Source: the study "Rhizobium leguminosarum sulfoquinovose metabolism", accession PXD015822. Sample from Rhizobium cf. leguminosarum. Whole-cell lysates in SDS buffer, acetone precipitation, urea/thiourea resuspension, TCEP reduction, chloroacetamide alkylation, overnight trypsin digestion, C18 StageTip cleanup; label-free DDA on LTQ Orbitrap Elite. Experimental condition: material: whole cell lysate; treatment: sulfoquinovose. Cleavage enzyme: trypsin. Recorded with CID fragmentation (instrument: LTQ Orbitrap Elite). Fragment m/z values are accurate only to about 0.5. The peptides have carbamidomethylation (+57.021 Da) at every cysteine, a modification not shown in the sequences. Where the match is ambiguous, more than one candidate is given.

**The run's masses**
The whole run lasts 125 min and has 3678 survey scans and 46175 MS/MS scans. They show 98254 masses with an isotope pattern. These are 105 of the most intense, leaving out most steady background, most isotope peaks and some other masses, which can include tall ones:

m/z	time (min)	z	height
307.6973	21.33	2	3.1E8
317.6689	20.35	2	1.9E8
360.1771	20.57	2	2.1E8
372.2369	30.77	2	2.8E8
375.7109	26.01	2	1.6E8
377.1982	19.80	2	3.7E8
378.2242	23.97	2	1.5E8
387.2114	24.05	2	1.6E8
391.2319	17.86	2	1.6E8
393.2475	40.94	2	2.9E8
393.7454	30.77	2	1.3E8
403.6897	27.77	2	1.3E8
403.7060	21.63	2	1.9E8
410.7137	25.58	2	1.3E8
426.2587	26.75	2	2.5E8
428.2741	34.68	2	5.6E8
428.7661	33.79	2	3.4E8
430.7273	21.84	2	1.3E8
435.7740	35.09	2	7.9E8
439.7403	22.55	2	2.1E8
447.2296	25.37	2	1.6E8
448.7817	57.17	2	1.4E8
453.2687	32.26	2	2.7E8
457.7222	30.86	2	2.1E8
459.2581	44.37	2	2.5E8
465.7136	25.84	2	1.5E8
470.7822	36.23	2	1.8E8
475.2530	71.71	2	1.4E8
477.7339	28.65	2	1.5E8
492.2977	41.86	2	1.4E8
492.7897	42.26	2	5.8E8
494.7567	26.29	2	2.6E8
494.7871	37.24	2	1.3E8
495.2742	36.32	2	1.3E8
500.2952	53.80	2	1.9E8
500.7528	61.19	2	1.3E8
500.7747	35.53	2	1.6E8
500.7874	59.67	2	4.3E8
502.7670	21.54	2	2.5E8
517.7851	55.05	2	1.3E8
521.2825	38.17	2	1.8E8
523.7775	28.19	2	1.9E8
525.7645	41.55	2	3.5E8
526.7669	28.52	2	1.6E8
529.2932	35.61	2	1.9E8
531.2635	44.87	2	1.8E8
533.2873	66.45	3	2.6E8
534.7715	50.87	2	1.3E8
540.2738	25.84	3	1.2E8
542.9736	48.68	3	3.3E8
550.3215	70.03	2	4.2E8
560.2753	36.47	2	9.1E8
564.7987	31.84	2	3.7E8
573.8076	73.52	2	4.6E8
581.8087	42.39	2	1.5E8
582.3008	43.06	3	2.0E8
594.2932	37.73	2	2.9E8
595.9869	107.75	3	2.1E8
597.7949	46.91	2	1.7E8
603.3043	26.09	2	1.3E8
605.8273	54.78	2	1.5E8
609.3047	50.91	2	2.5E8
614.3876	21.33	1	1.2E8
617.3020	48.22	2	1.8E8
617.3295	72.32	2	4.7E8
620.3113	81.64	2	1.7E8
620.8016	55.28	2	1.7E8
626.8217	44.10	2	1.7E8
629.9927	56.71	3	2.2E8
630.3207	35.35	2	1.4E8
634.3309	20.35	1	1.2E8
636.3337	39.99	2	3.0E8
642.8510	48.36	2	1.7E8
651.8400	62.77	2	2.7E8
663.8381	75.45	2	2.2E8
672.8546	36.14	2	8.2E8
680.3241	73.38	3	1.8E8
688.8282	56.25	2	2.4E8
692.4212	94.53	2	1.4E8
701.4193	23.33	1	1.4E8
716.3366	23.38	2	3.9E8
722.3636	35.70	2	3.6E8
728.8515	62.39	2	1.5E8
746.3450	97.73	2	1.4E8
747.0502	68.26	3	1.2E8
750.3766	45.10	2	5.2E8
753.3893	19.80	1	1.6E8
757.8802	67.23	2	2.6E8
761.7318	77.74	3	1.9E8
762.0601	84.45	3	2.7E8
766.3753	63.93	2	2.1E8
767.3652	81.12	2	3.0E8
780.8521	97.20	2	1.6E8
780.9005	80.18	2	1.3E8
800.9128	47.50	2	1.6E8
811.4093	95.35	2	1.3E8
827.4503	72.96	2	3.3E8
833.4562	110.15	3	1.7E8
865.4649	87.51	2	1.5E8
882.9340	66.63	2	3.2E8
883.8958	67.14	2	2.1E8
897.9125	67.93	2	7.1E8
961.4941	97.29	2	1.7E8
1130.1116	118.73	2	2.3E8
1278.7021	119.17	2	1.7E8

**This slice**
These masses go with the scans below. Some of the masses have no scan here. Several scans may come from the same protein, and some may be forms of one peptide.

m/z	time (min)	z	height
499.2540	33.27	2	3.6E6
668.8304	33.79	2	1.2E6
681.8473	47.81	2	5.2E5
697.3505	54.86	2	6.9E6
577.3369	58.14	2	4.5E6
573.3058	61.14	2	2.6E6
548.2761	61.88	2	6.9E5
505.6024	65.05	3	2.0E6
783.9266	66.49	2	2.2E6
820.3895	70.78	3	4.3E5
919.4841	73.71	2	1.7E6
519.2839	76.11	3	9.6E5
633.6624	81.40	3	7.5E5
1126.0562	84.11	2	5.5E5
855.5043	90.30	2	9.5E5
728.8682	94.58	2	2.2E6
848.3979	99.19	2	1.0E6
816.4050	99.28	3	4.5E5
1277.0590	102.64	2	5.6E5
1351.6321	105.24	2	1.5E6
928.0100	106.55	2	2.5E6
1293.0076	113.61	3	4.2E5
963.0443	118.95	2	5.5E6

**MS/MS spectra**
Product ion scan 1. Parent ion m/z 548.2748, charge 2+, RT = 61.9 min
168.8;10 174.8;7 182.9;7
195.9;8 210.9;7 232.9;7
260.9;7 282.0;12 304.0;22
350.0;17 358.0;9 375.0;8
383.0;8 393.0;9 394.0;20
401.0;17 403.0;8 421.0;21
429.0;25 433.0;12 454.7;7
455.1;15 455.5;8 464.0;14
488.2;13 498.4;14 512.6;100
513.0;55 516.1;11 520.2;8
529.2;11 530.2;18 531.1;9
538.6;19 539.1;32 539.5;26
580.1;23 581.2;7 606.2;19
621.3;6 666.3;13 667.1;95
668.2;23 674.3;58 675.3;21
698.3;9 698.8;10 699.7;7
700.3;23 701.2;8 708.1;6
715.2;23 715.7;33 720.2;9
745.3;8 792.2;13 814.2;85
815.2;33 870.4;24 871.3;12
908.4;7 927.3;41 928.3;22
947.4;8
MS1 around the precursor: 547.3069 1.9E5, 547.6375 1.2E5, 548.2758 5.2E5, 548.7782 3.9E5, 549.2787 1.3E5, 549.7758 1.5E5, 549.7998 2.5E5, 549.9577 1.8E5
Ion assignments: 304.0 is y2; 433.0 is y3; 580.1 is y4; 667.1 is y5; 814.2 is y6; 927.3 is y7; 464.0 is y7^2+; 512.6 is y8^2+; 168.8 is b2; 282.0 is b3; 429.0 is b4; 516.1 is b5; 792.2 is b7; 488.2 is a5; 539.1 is prec-18^2+; 581.2 is y4 isotope; 668.2 is y5 isotope; 815.2 is y6 isotope; 928.3 is y7 isotope
Ranking:
#1 APLFSFEER 99%
Source protein: Phosphopantetheine adenylyltransferase (coaD, B5ZPR5, Rhizobium leguminosarum)

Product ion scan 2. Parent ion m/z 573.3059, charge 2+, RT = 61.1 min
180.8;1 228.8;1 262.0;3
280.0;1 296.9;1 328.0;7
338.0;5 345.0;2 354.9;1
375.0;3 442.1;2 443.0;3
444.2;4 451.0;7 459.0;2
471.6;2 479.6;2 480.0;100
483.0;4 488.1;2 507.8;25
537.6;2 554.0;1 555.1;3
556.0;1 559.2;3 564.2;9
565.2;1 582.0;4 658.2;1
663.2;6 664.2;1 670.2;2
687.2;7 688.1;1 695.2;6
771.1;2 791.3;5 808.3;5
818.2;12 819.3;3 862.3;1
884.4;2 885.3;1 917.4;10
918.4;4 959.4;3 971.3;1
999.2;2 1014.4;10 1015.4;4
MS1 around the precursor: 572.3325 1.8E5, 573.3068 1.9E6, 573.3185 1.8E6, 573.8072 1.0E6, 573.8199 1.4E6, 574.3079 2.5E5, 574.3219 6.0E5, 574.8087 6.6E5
Ion assignments: 262.0 is y2; 375.0 is y3; 488.1 is y4; 559.2 is y5; 687.2 is y6; 818.2 is y7; 917.4 is y8; 1014.4 is y9; 507.8 is y9^2+; 328.0 is b3; 459.0 is b4; 658.2 is b6; 771.1 is b7; 564.2 is prec-18^2+; 688.1 is y6 isotope; 819.3 is y7 isotope; 918.4 is y8 isotope; 1015.4 is y9 isotope
Ranking:
#1 MPVMQAIIDK 99%
Source protein: Phosphoribosylformylglycinamidine synthase subunit PurQ (purQ, A0A154IBB6, Rhizobium leguminosarum)

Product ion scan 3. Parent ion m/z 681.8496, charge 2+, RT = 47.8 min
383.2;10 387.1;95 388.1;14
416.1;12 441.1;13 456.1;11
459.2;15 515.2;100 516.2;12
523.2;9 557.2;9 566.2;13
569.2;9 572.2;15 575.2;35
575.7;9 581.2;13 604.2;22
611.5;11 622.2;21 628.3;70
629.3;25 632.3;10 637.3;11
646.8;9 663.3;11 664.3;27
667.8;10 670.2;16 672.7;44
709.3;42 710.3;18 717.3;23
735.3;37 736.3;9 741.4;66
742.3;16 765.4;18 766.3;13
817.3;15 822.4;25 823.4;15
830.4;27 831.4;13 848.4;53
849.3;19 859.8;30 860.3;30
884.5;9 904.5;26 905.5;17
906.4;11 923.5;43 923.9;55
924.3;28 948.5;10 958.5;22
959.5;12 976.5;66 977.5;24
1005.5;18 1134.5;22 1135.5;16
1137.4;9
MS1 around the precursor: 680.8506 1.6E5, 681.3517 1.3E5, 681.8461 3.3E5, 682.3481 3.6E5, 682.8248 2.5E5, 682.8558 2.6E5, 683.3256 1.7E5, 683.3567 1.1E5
Ion assignments: 387.1 is y3; 515.2 is y4; 628.3 is y5; 741.4 is y6; 904.5 is y7; 1005.5 is y8; 1134.5 is y9; 632.3 is y10^2+; 459.2 is b4; 622.2 is b5; 735.3 is b6; 848.4 is b7; 976.5 is b8; 441.1 is b4-18; 604.2 is b5-18; 717.3 is b6-18; 830.4 is b7-18; 958.5 is b8-18; 672.7 is prec-18^2+; 388.1 is y3 isotope; 516.2 is y4 isotope; 629.3 is y5 isotope; 736.3 is b6 isotope; 742.3 is y6 isotope; 831.4 is b7-18 isotope; 849.3 is b7 isotope; 905.5 is y7 isotope; 977.5 is b8 isotope; 1135.5 is y9 isotope
Ranking:
#1 VEETYILQPDR 50%
#2 VEETYIIQPDR 50%
I/L variants: identical fragment masses.
Source protein: Transmembrane protein (GGI64_002630, A0A7Z0DYW2, Rhizobium leguminosarum)

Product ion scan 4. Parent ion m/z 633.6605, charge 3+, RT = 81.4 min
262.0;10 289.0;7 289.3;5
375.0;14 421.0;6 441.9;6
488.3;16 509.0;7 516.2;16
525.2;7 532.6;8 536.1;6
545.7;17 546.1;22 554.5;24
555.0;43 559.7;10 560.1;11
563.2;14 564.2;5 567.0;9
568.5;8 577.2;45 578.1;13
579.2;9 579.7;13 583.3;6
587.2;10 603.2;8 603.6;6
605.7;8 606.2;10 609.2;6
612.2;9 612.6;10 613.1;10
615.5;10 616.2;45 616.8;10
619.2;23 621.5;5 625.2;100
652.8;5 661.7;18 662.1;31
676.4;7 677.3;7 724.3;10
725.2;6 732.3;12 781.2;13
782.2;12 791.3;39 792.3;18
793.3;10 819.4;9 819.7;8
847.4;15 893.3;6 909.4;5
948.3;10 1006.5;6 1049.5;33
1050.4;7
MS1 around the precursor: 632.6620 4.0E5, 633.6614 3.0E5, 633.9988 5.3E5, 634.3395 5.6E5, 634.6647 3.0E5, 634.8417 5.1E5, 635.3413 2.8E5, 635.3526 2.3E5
Ion assignments: 262.0 is y2; 577.2 is y5; 289.0 is y5^2+; 724.3 is y6; 781.2 is y7; 555.0 is y10^2+; 612.6 is y11^2+; 563.2 is b6; 676.4 is b7; 791.3 is b8; 559.7 is b11^2+; 662.1 is b13^2+; 819.4 is b16^2+; 603.2 is y11-18^2+; 375.0 is b4-18; 652.8 is b13-18^2+; 564.2 is b6 isotope; 578.1 is y5 isotope; 792.3 is b8 isotope
Ranking:
#1 HAAIAVLDPETGFPFASR 90%
Source protein: CREG-like beta-barrel domain-containing protein (GGE66_006563, A0A7X0A0J3, Rhizobium leguminosarum)

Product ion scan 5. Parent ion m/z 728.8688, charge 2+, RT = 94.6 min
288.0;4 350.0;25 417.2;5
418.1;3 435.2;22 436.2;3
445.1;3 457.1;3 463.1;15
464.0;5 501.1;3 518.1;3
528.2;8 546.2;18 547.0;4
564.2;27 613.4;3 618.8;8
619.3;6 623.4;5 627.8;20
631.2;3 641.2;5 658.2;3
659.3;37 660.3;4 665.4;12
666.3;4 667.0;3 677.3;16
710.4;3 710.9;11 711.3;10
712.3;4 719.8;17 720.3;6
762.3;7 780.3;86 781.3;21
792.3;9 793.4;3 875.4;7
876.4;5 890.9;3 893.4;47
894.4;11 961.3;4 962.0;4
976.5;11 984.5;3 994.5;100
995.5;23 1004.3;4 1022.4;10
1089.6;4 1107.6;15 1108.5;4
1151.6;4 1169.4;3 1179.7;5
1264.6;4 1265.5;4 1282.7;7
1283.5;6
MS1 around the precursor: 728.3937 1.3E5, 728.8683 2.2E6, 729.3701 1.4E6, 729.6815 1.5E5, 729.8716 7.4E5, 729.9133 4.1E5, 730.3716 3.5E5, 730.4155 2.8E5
Ion assignments: 288.0 is y2; 665.4 is y5; 780.3 is y6; 893.4 is y7; 994.5 is y8; 1107.6 is y9; 627.8 is y10^2+; 350.0 is b3; 463.1 is b4; 677.3 is b6; 792.3 is b7; 1022.4 is b9; 1169.4 is b10; 1282.7 is b11; 417.2 is y3-18; 762.3 is y6-18; 976.5 is y8-18; 1089.6 is y9-18; 618.8 is y10-18^2+; 445.1 is b4-18; 659.3 is b6-18; 1004.3 is b9-18; 1151.6 is b10-18; 1264.6 is b11-18; 435.2 is y3 or a4; 546.2 is b5-18 or y4-18; 564.2 is b5 or y4; 719.8 is prec-18^2+; 464.0 is b4 isotope; 660.3 is b6-18 isotope; 666.3 is y5 isotope; 781.3 is y6 isotope; 793.4 is b7 isotope; 894.4 is y7 isotope; 995.5 is y8 isotope; 1108.5 is y9 isotope; 1265.5 is b11-18 isotope
Ranking:
#1 SDFITIDTEFLR 99%
Source protein: Ribonuclease D (rnd, A0A7Y2R285, Rhizobium laguerreae)

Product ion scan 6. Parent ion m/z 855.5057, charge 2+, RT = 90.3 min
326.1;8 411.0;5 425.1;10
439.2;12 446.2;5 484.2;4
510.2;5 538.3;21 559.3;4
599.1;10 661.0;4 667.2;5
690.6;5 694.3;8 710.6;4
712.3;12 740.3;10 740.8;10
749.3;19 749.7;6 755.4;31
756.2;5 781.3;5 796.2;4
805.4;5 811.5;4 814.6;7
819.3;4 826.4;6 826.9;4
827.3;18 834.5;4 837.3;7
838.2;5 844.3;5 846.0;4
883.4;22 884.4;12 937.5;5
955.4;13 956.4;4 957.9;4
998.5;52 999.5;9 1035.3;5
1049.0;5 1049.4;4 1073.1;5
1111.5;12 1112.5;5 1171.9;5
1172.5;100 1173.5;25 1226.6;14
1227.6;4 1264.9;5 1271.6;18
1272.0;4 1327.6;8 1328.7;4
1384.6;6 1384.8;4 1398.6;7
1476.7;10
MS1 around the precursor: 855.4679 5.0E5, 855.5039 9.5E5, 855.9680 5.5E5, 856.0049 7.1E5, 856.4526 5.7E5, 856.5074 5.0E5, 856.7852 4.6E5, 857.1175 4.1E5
Ion assignments: 446.2 is y4; 559.3 is y5; 755.4 is y7; 826.4 is y8; 883.4 is y9; 998.5 is y10; 1111.5 is y11; 1226.6 is y12; 1327.6 is y13; 1398.6 is y14; 749.3 is y15^2+; 484.2 is b5; 599.1 is b6; 712.3 is b7; 827.3 is b8; 955.4 is b10; 1476.7 is b15; 694.3 is b7-18; 937.5 is b10-18; 756.2 is y7 isotope; 956.4 is b10 isotope; 999.5 is y10 isotope; 1112.5 is y11 isotope; 1227.6 is y12 isotope; 1328.7 is y13 isotope
Ranking:
#1 VLVATDIDGAPVILVSK 99%
Source protein: CREG-like beta-barrel domain-containing protein (GGE66_006563, A0A7X0A0J3, Rhizobium leguminosarum)

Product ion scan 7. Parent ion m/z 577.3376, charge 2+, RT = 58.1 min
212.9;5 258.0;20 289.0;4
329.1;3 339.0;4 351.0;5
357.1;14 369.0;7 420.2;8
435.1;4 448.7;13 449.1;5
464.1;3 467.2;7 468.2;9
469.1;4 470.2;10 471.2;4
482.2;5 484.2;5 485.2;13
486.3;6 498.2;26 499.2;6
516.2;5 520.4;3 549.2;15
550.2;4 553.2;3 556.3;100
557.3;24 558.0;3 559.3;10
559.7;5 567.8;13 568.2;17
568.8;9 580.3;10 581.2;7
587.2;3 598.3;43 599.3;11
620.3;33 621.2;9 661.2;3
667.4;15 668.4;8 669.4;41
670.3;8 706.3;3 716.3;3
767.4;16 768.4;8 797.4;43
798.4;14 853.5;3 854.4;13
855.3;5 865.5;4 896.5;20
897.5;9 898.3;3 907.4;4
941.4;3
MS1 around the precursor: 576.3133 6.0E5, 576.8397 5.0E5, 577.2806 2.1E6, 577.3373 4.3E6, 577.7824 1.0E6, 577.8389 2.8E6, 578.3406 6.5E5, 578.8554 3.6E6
Ion assignments: 289.0 is y2; 556.3 is y5; 669.4 is y6; 797.4 is y7; 896.5 is y8; 448.7 is y8^2+; 498.2 is y9^2+; 258.0 is b3; 357.1 is b4; 485.2 is b5; 598.3 is b6; 865.5 is b9; 467.2 is b5-18; 468.2 is b5-17; 580.3 is b6-18; 329.1 is a4; 667.4 is a7; 568.2 is prec-18^2+; 469.1 is b5-17 isotope; 557.3 is y5 isotope; 599.3 is b6 isotope; 670.3 is y6 isotope; 798.4 is y7 isotope; 897.5 is y8 isotope
Ranking:
#1 SAVVQLPGLNR 99%
Source protein: Phosphoribosylformylglycinamidine synthase subunit PurQ (purQ, A0A154IBB6, Rhizobium leguminosarum)

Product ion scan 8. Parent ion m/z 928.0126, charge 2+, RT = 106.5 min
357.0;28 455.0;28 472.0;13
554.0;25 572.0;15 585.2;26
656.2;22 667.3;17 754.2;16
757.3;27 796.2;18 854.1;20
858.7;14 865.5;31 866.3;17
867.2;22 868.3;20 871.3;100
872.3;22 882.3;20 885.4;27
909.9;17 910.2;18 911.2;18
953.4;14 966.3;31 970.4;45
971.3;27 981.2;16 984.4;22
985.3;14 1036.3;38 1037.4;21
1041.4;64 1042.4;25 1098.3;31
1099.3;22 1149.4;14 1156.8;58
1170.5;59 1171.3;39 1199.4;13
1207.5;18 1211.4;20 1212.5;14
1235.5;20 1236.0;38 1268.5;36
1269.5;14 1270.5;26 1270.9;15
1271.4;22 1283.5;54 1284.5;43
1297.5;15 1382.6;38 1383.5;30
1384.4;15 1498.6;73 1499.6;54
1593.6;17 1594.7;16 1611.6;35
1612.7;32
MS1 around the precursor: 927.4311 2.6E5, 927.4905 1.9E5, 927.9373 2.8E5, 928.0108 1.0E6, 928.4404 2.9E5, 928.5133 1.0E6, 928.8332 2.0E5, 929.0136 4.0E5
Ion assignments: 357.0 is y3; 472.0 is y4; 585.2 is y5; 656.2 is y6; 757.3 is y7; 871.3 is y8; 970.4 is y9; 1041.4 is y10; 1170.5 is y11; 1283.5 is y12; 1382.6 is y13; 572.0 is b7; 885.4 is b10; 984.4 is b11; 1098.3 is b12; 1199.4 is b13; 1270.5 is b14; 1498.6 is b16; 1611.6 is b17; 953.4 is y9-17; 455.0 is b6-18; 554.0 is b7-18; 667.3 is b8-18; 796.2 is b9-18; 867.2 is b10-18; 966.3 is b11-18; 872.3 is y8 isotope; 971.3 is y9 isotope; 985.3 is b11 isotope; 1042.4 is y10 isotope; 1099.3 is b12 isotope; 1171.3 is y11 isotope; 1284.5 is y12 isotope; 1499.6 is b16 isotope; 1612.7 is b17 isotope
Ranking:
#1 SVSGAAVIEAVNTALDLPK 99%
Source protein: Ribonuclease D (rnd, A0A7Y2R285, Rhizobium laguerreae)

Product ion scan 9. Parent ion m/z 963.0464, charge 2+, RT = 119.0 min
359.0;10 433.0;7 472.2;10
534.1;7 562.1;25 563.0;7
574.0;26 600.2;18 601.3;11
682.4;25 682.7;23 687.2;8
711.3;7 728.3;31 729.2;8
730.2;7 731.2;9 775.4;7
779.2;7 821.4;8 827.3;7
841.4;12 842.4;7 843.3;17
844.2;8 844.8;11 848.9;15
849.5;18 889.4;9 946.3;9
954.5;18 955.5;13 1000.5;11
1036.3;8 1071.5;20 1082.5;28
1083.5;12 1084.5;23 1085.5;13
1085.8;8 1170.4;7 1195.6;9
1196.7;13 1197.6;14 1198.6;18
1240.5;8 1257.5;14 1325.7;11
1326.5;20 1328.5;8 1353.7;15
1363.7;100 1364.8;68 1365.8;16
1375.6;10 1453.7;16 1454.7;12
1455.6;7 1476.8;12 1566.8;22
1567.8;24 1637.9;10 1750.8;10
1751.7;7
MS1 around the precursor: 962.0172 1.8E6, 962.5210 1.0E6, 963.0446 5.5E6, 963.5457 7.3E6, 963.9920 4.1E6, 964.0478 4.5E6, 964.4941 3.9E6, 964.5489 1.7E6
Ion assignments: 359.0 is y3; 472.2 is y4; 600.2 is y6; 728.3 is y7; 841.4 is y8; 954.5 is y9; 1082.5 is y10; 1195.6 is y11; 1363.7 is y13; 682.4 is y13^2+; 775.4 is y15^2+; 848.9 is y16^2+; 433.0 is b4; 562.1 is b5; 843.3 is b8; 1084.5 is b10; 1197.6 is b11; 1325.7 is b12; 1453.7 is b14; 1566.8 is b15; 1637.9 is b16; 1750.8 is b17; 711.3 is y7-17; 534.1 is a5; 563.0 is b5 isotope; 729.2 is y7 isotope; 842.4 is y8 isotope; 844.2 is b8 isotope; 955.5 is y9 isotope; 1083.5 is y10 isotope; 1085.5 is b10 isotope; 1364.8 is y13 isotope; 1454.7 is b14 isotope; 1567.8 is b15 isotope; 1751.7 is b17 isotope
Ranking:
#1 DLFGEPALQLIQGAIALR 99%
Source protein: Ribonuclease D (rnd, A0A7Y2R285, Rhizobium laguerreae)

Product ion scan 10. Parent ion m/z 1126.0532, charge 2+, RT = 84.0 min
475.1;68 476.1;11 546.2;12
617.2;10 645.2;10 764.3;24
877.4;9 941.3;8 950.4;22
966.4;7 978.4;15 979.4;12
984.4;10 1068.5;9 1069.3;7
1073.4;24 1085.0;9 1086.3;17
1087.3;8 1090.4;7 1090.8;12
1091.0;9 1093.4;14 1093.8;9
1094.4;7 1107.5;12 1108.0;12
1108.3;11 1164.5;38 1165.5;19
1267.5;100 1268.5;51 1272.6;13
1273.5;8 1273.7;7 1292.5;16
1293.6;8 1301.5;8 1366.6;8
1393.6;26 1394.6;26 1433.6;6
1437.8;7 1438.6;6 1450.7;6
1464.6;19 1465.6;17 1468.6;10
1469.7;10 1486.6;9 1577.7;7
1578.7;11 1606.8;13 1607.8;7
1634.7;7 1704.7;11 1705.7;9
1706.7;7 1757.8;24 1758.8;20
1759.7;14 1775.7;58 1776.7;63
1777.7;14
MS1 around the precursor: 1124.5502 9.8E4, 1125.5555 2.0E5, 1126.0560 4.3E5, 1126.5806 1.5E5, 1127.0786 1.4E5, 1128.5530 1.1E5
Ion assignments: no ion series assigned
Ranking: unknown

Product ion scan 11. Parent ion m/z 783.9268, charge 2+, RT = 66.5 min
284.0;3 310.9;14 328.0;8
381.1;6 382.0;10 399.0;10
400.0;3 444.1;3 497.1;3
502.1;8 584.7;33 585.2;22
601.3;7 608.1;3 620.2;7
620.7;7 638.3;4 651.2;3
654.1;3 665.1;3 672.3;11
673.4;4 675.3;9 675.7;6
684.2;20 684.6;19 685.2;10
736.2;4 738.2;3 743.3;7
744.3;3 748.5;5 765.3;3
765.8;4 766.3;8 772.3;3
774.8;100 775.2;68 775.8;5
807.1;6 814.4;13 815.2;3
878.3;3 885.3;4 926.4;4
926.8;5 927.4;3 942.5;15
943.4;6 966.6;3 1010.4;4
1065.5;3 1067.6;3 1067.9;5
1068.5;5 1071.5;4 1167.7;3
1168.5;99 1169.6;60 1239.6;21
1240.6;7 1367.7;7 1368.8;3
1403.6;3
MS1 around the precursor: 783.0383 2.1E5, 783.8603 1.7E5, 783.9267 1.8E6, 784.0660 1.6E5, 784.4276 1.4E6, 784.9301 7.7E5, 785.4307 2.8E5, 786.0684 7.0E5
Ion assignments: 502.1 is y4; 601.3 is y5; 672.3 is y6; 743.3 is y7; 814.4 is y8; 885.3 is y9; 942.5 is y10; 1071.5 is y11; 1168.5 is y12; 584.7 is y12^2+; 1239.6 is y13; 1367.7 is y14; 684.2 is y14^2+; 328.0 is b3; 399.0 is b4; 1065.5 is b12; 675.3 is y14-18^2+; 310.9 is b3-17; 381.1 is b4-18; 382.0 is b4-17; 608.1 is b6-17; 665.1 is b7-17; 736.2 is b8-17; 878.3 is b10-17; 1403.6 is b15-17; 774.8 is prec-18^2+; 400.0 is b4 isotope; 673.4 is y6 isotope; 744.3 is y7 isotope; 815.2 is y8 isotope; 943.4 is y10 isotope; 1169.6 is y12 isotope; 1240.6 is y13 isotope; 1368.8 is y14 isotope
Ranking:
#1 QAQAPEGAAAAVELLK 99%
Source protein: Ribonuclease D (rnd, A0A7Y2R285, Rhizobium laguerreae)

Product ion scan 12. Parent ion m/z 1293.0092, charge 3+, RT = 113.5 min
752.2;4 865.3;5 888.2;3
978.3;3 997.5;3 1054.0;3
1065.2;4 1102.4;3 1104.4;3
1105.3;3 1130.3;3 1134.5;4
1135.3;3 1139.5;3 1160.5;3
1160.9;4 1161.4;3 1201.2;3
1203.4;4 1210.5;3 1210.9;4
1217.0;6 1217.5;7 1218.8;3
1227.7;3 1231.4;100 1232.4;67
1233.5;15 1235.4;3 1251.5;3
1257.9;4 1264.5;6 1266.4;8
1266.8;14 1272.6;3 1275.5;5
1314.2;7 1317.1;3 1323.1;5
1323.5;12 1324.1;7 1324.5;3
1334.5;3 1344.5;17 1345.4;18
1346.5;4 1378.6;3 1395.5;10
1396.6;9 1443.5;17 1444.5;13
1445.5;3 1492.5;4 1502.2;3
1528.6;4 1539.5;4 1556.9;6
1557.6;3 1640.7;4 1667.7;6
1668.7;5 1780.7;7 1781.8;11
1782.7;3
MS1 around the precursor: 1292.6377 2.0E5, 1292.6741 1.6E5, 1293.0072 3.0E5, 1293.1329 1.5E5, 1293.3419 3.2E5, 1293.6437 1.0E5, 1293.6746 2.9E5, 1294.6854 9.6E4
Ion assignments: 1134.5 is y10; 1231.4 is y11; 1344.5 is y12; 1443.5 is y13; 1667.7 is b15; 1780.7 is b16; 1217.0 is b22^2+; 1266.8 is b23^2+; 1323.5 is b24^2+; 1502.2 is b28^2+; 1135.3 is y10 isotope; 1232.4 is y11 isotope; 1345.4 is y12 isotope; 1444.5 is y13 isotope; 1668.7 is b15 isotope
Ranking:
#1 ISGKPPVTIWQTETEIPDVDLIVIPGGFSYGDYLR selected as M+1 90%

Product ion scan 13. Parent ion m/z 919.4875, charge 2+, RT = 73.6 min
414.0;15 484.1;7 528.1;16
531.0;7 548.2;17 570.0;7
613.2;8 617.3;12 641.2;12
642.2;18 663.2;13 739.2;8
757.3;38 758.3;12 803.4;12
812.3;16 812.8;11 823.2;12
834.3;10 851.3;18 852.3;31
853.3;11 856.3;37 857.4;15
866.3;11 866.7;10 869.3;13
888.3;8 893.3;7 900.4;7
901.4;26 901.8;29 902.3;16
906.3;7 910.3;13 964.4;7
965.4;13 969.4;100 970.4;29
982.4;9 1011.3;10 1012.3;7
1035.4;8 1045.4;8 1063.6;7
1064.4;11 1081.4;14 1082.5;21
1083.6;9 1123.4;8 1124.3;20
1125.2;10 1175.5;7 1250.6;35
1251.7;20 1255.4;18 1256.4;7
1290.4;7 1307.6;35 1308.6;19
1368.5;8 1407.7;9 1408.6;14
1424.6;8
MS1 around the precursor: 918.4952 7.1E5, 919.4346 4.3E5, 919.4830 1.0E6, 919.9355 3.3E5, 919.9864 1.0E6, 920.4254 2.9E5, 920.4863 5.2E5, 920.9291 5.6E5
Ion assignments: 414.0 is y4; 528.1 is y5; 642.2 is y6; 757.3 is y7; 856.3 is y8; 969.4 is y9; 1082.5 is y10; 1250.6 is y12; 1307.6 is y13; 1408.6 is y14; 812.3 is y16^2+; 531.0 is b5; 869.3 is b9; 982.4 is b10; 1081.4 is b11; 1424.6 is b14; 570.0 is b6-18; 851.3 is b9-18; 852.3 is b9-17; 964.4 is b10-18; 965.4 is b10-17; 1063.6 is b11-18; 1064.4 is b11-17; 910.3 is prec-18^2+; 758.3 is y7 isotope; 853.3 is b9-17 isotope; 857.4 is y8 isotope; 970.4 is y9 isotope; 1083.6 is y10 isotope; 1251.7 is y12 isotope; 1308.6 is y13 isotope
Ranking:
#1 VDTNTGPAILVDNNPLGK 99%
Source protein: Glutathione S-transferase (A4A59_11680, A0A154INN3, Rhizobium leguminosarum)

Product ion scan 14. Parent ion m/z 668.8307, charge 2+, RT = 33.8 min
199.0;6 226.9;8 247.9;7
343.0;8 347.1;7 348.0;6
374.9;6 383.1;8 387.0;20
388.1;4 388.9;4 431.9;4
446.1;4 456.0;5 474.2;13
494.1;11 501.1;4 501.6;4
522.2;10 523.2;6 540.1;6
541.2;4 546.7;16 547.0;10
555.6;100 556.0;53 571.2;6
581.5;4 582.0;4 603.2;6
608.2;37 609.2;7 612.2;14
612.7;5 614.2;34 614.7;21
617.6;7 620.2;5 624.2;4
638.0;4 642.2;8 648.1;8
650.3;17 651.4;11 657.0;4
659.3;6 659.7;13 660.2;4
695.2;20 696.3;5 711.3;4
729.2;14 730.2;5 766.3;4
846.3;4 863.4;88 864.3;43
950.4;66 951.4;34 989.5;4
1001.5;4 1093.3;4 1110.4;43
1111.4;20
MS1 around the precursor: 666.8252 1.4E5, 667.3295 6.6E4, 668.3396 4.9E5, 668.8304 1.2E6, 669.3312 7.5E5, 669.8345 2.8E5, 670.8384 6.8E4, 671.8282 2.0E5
Ion assignments: 608.2 is y5; 695.2 is y6; 766.3 is y7; 863.4 is y8; 950.4 is y9; 1110.4 is y10; 555.6 is y10^2+; 612.2 is y11^2+; 226.9 is b2; 387.0 is b3; 474.2 is b4; 571.2 is b5; 642.2 is b6; 729.2 is b7; 989.5 is b9; 494.1 is y4-17; 846.3 is y8-17; 1093.3 is y10-17; 546.7 is y10-18^2+; 624.2 is b6-18; 711.3 is b7-18; 199.0 is a2; 446.1 is a4; 659.7 is prec-18^2+; 388.1 is b3 isotope; 609.2 is y5 isotope; 696.3 is y6 isotope; 730.2 is b7 isotope; 864.3 is y8 isotope; 951.4 is y9 isotope; 1111.4 is y10 isotope
Ranking:
#1 LLCSPASPYSNK 99%
Source protein: Glutathione S-transferase (A4A59_11680, A0A154INN3, Rhizobium leguminosarum)

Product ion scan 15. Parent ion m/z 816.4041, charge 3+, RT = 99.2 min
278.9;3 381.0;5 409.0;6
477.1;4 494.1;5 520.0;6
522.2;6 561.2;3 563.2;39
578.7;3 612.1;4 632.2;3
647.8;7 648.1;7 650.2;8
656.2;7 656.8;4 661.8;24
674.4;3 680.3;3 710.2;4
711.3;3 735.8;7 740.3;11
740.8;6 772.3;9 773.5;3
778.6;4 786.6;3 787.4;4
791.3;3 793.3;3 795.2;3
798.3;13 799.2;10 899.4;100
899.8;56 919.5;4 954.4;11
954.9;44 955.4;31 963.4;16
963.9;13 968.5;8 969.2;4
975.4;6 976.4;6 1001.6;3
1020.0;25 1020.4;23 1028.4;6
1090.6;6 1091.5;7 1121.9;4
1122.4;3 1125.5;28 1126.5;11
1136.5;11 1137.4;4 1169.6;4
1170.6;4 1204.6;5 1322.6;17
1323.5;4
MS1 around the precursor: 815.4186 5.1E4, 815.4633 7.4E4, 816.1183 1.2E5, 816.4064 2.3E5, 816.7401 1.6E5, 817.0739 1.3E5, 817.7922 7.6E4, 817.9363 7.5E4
Ion assignments: 561.2 is y5; 674.4 is y6; 899.4 is y17^2+; 963.4 is y18^2+; 1020.0 is y19^2+; 522.2 is b5; 650.2 is b6; 954.4 is y18-18^2+
Ranking:
#1 GFGFIQPDDGAADVFVHISAVER 90%
Source protein: Cold shock domain-containing protein (cspC, A0A154IDP2, Rhizobium leguminosarum)

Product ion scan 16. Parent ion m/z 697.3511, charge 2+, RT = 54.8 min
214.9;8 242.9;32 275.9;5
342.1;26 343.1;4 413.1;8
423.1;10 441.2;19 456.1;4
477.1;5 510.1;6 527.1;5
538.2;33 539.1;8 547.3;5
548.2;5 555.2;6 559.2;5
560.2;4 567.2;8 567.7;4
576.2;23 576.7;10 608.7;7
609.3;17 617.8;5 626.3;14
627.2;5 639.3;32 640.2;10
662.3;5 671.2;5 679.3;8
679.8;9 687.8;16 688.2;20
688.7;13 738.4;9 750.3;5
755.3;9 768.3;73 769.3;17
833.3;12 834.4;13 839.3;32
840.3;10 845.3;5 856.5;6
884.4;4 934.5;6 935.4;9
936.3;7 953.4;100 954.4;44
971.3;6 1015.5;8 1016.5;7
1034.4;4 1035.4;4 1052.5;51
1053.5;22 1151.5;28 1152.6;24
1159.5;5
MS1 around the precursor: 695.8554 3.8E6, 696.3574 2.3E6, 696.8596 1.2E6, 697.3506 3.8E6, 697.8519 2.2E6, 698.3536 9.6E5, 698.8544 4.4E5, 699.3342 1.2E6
Ion assignments: 423.1 is y3; 538.2 is y4; 639.3 is y5; 768.3 is y6; 839.3 is y7; 953.4 is y8; 477.1 is y8^2+; 1052.5 is y9; 1151.5 is y10; 576.2 is y10^2+; 242.9 is b2; 342.1 is b3; 441.2 is b4; 555.2 is b5; 626.3 is b6; 755.3 is b7; 856.5 is b8; 971.3 is b9; 750.3 is y6-18; 935.4 is y8-18; 1034.4 is y9-18; 567.2 is y10-18^2+; 609.3 is b6-17; 738.4 is b7-17; 688.2 is prec-18^2+; 539.1 is y4 isotope; 627.2 is b6 isotope; 640.2 is y5 isotope; 769.3 is y6 isotope; 840.3 is y7 isotope; 954.4 is y8 isotope; 1053.5 is y9 isotope; 1152.6 is y10 isotope
Ranking:
#1 LEVVNAETDFTR 99%
Source protein: Phosphoribosylformylglycinamidine synthase subunit PurQ (purQ, A0A154IBB6, Rhizobium leguminosarum)

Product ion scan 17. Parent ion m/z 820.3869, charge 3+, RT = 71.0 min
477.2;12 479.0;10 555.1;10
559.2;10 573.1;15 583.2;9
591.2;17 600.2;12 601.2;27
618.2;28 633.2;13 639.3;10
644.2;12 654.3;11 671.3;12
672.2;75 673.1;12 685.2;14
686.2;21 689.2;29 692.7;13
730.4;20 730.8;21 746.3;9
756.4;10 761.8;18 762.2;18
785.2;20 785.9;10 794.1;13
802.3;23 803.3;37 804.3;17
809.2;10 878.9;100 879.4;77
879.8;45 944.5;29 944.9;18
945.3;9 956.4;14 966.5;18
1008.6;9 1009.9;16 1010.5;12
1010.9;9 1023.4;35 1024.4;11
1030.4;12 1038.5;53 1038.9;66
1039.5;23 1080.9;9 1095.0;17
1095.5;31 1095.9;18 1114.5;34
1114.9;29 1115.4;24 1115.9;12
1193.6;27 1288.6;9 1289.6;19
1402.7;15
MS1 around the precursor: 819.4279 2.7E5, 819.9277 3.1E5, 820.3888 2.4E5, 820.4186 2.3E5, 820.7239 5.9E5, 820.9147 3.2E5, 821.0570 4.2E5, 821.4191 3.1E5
Ion assignments: 685.2 is y7; 756.4 is y8; 956.4 is y10; 761.8 is y15^2+; 878.9 is y17^2+; 944.5 is y18^2+; 1009.9 is y19^2+; 1038.9 is y20^2+; 1095.0 is y21^2+; 639.3 is b12^2+; 1114.5 is b22^2+
Ranking:
#1 GNVLGMMPHPENLIEAAHGGSDGR 90%
Source protein: Phosphoribosylformylglycinamidine synthase subunit PurQ (purQ, A0A154IBB6, Rhizobium leguminosarum)

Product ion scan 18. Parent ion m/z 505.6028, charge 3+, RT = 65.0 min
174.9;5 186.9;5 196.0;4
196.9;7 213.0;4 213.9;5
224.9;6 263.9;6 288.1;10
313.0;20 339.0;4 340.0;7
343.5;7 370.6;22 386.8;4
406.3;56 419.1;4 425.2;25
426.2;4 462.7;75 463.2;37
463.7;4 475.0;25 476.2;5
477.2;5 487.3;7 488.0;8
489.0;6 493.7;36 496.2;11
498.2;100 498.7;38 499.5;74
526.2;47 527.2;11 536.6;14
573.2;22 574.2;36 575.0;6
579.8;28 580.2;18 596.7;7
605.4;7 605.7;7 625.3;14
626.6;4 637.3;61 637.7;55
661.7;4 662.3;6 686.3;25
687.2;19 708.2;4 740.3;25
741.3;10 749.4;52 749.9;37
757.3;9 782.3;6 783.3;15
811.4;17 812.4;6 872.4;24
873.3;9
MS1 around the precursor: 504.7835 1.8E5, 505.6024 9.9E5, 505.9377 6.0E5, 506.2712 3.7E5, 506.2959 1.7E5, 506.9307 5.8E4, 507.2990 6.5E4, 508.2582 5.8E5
Ion assignments: 174.9 is y1; 288.1 is y2; 425.2 is y3; 526.2 is y4; 625.3 is y5; 313.0 is y5^2+; 740.3 is y6; 370.6 is y6^2+; 811.4 is y7; 406.3 is y7^2+; 462.7 is y8^2+; 498.2 is y9^2+; 579.8 is y10^2+; 637.3 is y11^2+; 339.0 is b3-18; 573.2 is b5-18; 574.2 is b5-17; 686.3 is b6-18; 757.3 is b7-18; 872.4 is b8-18; 536.6 is b10-18^2+; 499.5 is prec-18^3+; 426.2 is y3 isotope; 527.2 is y4 isotope; 575.0 is b5-17 isotope; 741.3 is y6 isotope; 812.4 is y7 isotope; 873.3 is b8-18 isotope
Ranking:
#1 QLDYALADVTHLR 99%
Source protein: Ribonuclease D (rnd, A0A7Y2R285, Rhizobium laguerreae)

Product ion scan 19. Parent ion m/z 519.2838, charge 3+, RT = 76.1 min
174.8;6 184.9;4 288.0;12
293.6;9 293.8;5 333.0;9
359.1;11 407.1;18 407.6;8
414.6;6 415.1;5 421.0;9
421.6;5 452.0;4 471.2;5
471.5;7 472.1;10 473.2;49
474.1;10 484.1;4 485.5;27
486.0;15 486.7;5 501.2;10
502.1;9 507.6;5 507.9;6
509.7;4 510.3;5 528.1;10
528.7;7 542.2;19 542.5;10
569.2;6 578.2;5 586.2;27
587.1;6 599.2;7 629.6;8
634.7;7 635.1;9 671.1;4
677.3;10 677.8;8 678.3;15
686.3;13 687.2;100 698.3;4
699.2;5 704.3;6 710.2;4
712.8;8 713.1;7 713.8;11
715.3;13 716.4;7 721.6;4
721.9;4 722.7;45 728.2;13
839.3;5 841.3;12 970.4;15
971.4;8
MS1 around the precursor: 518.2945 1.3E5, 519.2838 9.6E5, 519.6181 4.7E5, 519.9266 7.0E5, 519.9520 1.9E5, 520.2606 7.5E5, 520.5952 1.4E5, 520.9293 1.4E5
Ion assignments: 288.0 is y2; 359.1 is y3; 473.2 is y4; 586.2 is y5; 293.6 is y5^2+; 715.3 is y6; 414.6 is y7^2+; 677.3 is y12^2+; 712.8 is y13^2+; 671.1 is b6; 728.2 is b7; 841.3 is b8; 421.0 is b8^2+; 970.4 is b9; 485.5 is b9^2+; 542.2 is b10^2+; 599.2 is b11^2+; 635.1 is b12^2+; 569.2 is y5-17; 698.3 is y6-17; 184.9 is b2-18; 710.2 is b7-18; 474.1 is y4 isotope; 587.1 is y5 isotope; 716.4 is y6 isotope; 971.4 is b9 isotope
Ranking:
#1 MAAHFLGLELNAIR 99%
Source protein: Glutathione S-transferase (A4A59_11680, A0A154INN3, Rhizobium leguminosarum)

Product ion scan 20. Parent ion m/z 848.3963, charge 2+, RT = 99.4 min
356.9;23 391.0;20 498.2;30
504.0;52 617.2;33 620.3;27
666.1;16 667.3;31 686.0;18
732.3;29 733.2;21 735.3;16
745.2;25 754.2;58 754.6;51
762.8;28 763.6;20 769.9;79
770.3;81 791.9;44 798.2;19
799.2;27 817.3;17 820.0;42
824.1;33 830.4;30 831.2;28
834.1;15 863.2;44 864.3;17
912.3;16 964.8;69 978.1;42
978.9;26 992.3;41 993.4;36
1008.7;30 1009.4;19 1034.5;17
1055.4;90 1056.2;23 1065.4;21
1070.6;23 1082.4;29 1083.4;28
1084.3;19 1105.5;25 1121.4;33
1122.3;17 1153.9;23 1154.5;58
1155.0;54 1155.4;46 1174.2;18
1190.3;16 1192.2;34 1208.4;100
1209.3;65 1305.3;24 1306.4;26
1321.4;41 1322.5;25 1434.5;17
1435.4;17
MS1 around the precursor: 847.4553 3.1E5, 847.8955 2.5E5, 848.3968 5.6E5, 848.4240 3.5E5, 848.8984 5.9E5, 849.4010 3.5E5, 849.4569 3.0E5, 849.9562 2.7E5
Ion assignments: 391.0 is y3; 504.0 is y4; 617.2 is y5; 732.3 is y6; 863.2 is y7; 992.3 is y8; 1121.4 is y9; 1208.4 is y10; 1321.4 is y11; 754.2 is y12^2+; 798.2 is y13^2+; 1192.2 is b10; 1305.3 is b11; 1434.5 is b12; 745.2 is y12-18^2+; 356.9 is b3-18; 864.3 is y7 isotope; 1122.3 is y9 isotope; 1209.3 is y10 isotope; 1322.5 is y11 isotope; 1435.4 is b12 isotope
Ranking:
#1 TSWLSEEMDILESR 99%
Source protein: Ribonuclease D (rnd, A0A7Y2R285, Rhizobium laguerreae)

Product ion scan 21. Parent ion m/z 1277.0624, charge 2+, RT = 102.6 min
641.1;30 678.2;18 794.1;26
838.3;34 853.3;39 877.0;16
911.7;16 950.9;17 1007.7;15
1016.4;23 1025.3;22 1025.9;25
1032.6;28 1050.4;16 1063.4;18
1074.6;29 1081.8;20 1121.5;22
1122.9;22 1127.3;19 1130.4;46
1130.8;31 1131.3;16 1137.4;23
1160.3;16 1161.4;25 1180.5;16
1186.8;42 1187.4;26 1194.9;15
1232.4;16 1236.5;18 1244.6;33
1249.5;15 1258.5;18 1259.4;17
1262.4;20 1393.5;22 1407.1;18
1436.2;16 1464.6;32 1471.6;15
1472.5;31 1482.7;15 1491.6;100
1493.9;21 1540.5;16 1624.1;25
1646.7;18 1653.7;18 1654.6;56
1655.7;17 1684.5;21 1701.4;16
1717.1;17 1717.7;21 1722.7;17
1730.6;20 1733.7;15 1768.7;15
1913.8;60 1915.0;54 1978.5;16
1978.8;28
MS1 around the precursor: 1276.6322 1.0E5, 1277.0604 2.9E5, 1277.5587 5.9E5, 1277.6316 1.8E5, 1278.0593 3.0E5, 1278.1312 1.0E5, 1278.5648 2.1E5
Ion assignments: no ion series assigned
Ranking: none found

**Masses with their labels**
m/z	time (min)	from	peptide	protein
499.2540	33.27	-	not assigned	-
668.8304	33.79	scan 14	LLCSPASPYSNK	Glutathione S-transferase (A0A154INN3)
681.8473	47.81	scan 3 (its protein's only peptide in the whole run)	VEETYILQPDR (I or L uncertain)	Transmembrane protein (A0A7Z0DYW2) (rests on one peptide)
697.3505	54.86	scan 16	LEVVNAETDFTR	purQ
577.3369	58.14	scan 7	SAVVQLPGLNR	purQ
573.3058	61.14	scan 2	MPVMQAIIDK	purQ
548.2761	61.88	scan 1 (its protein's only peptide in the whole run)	APLFSFEER	coaD (rests on one peptide)
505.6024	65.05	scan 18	QLDYALADVTHLR	rnd
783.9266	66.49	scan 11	QAQAPEGAAAAVELLK	rnd
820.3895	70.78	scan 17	GNVLGMMPHPENLIEAAHGGSDGR	purQ
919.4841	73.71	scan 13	VDTNTGPAILVDNNPLGK	Glutathione S-transferase (A0A154INN3)
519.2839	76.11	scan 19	MAAHFLGLELNAIR	Glutathione S-transferase (A0A154INN3)
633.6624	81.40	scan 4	HAAIAVLDPETGFPFASR	CREG-like beta-barrel domain-containing protein (A0A7X0A0J3)
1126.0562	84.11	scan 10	not assigned	-
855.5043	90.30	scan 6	VLVATDIDGAPVILVSK	CREG-like beta-barrel domain-containing protein (A0A7X0A0J3)
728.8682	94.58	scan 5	SDFITIDTEFLR	rnd
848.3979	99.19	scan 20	TSWLSEEMDILESR	rnd
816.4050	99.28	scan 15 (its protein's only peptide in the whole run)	GFGFIQPDDGAADVFVHISAVER	cspC (rests on one peptide)
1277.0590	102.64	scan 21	not assigned	-
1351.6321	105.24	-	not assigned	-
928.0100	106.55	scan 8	SVSGAAVIEAVNTALDLPK	rnd
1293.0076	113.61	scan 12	ISGKPPVTIWQTETEIPDVDLIVIPGGFSYGDYLR selected as M+1	-
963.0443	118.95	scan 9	DLFGEPALQLIQGAIALR	rnd

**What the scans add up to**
- Scans 2, 7, 16 and 17: 4 peptides of Phosphoribosylformylglycinamidine synthase subunit PurQ (purQ, A0A154IBB6, Rhizobium leguminosarum). These scans cover residues 3-13, 66-75, 117-128 and 188-211 of its 223 residues.
- Scans 4 and 6: 2 peptides of CREG-like beta-barrel domain-containing protein (GGE66_006563, A0A7X0A0J3, Rhizobium leguminosarum). These scans cover residues 28-62 of its 249 residues.
- Scans 5, 8, 9, 11, 18 and 20: 6 peptides of Ribonuclease D (rnd, A0A7Y2R285, Rhizobium laguerreae). These scans cover residues 18-29, 145-157, 173-186, 267-285, 294-309 and 353-370 of its 381 residues.
- Scans 13, 14 and 19: 3 peptides of Glutathione S-transferase (A4A59_11680, A0A154INN3, Rhizobium leguminosarum). These scans cover residues 3-14 and 17-48 of its 198 residues.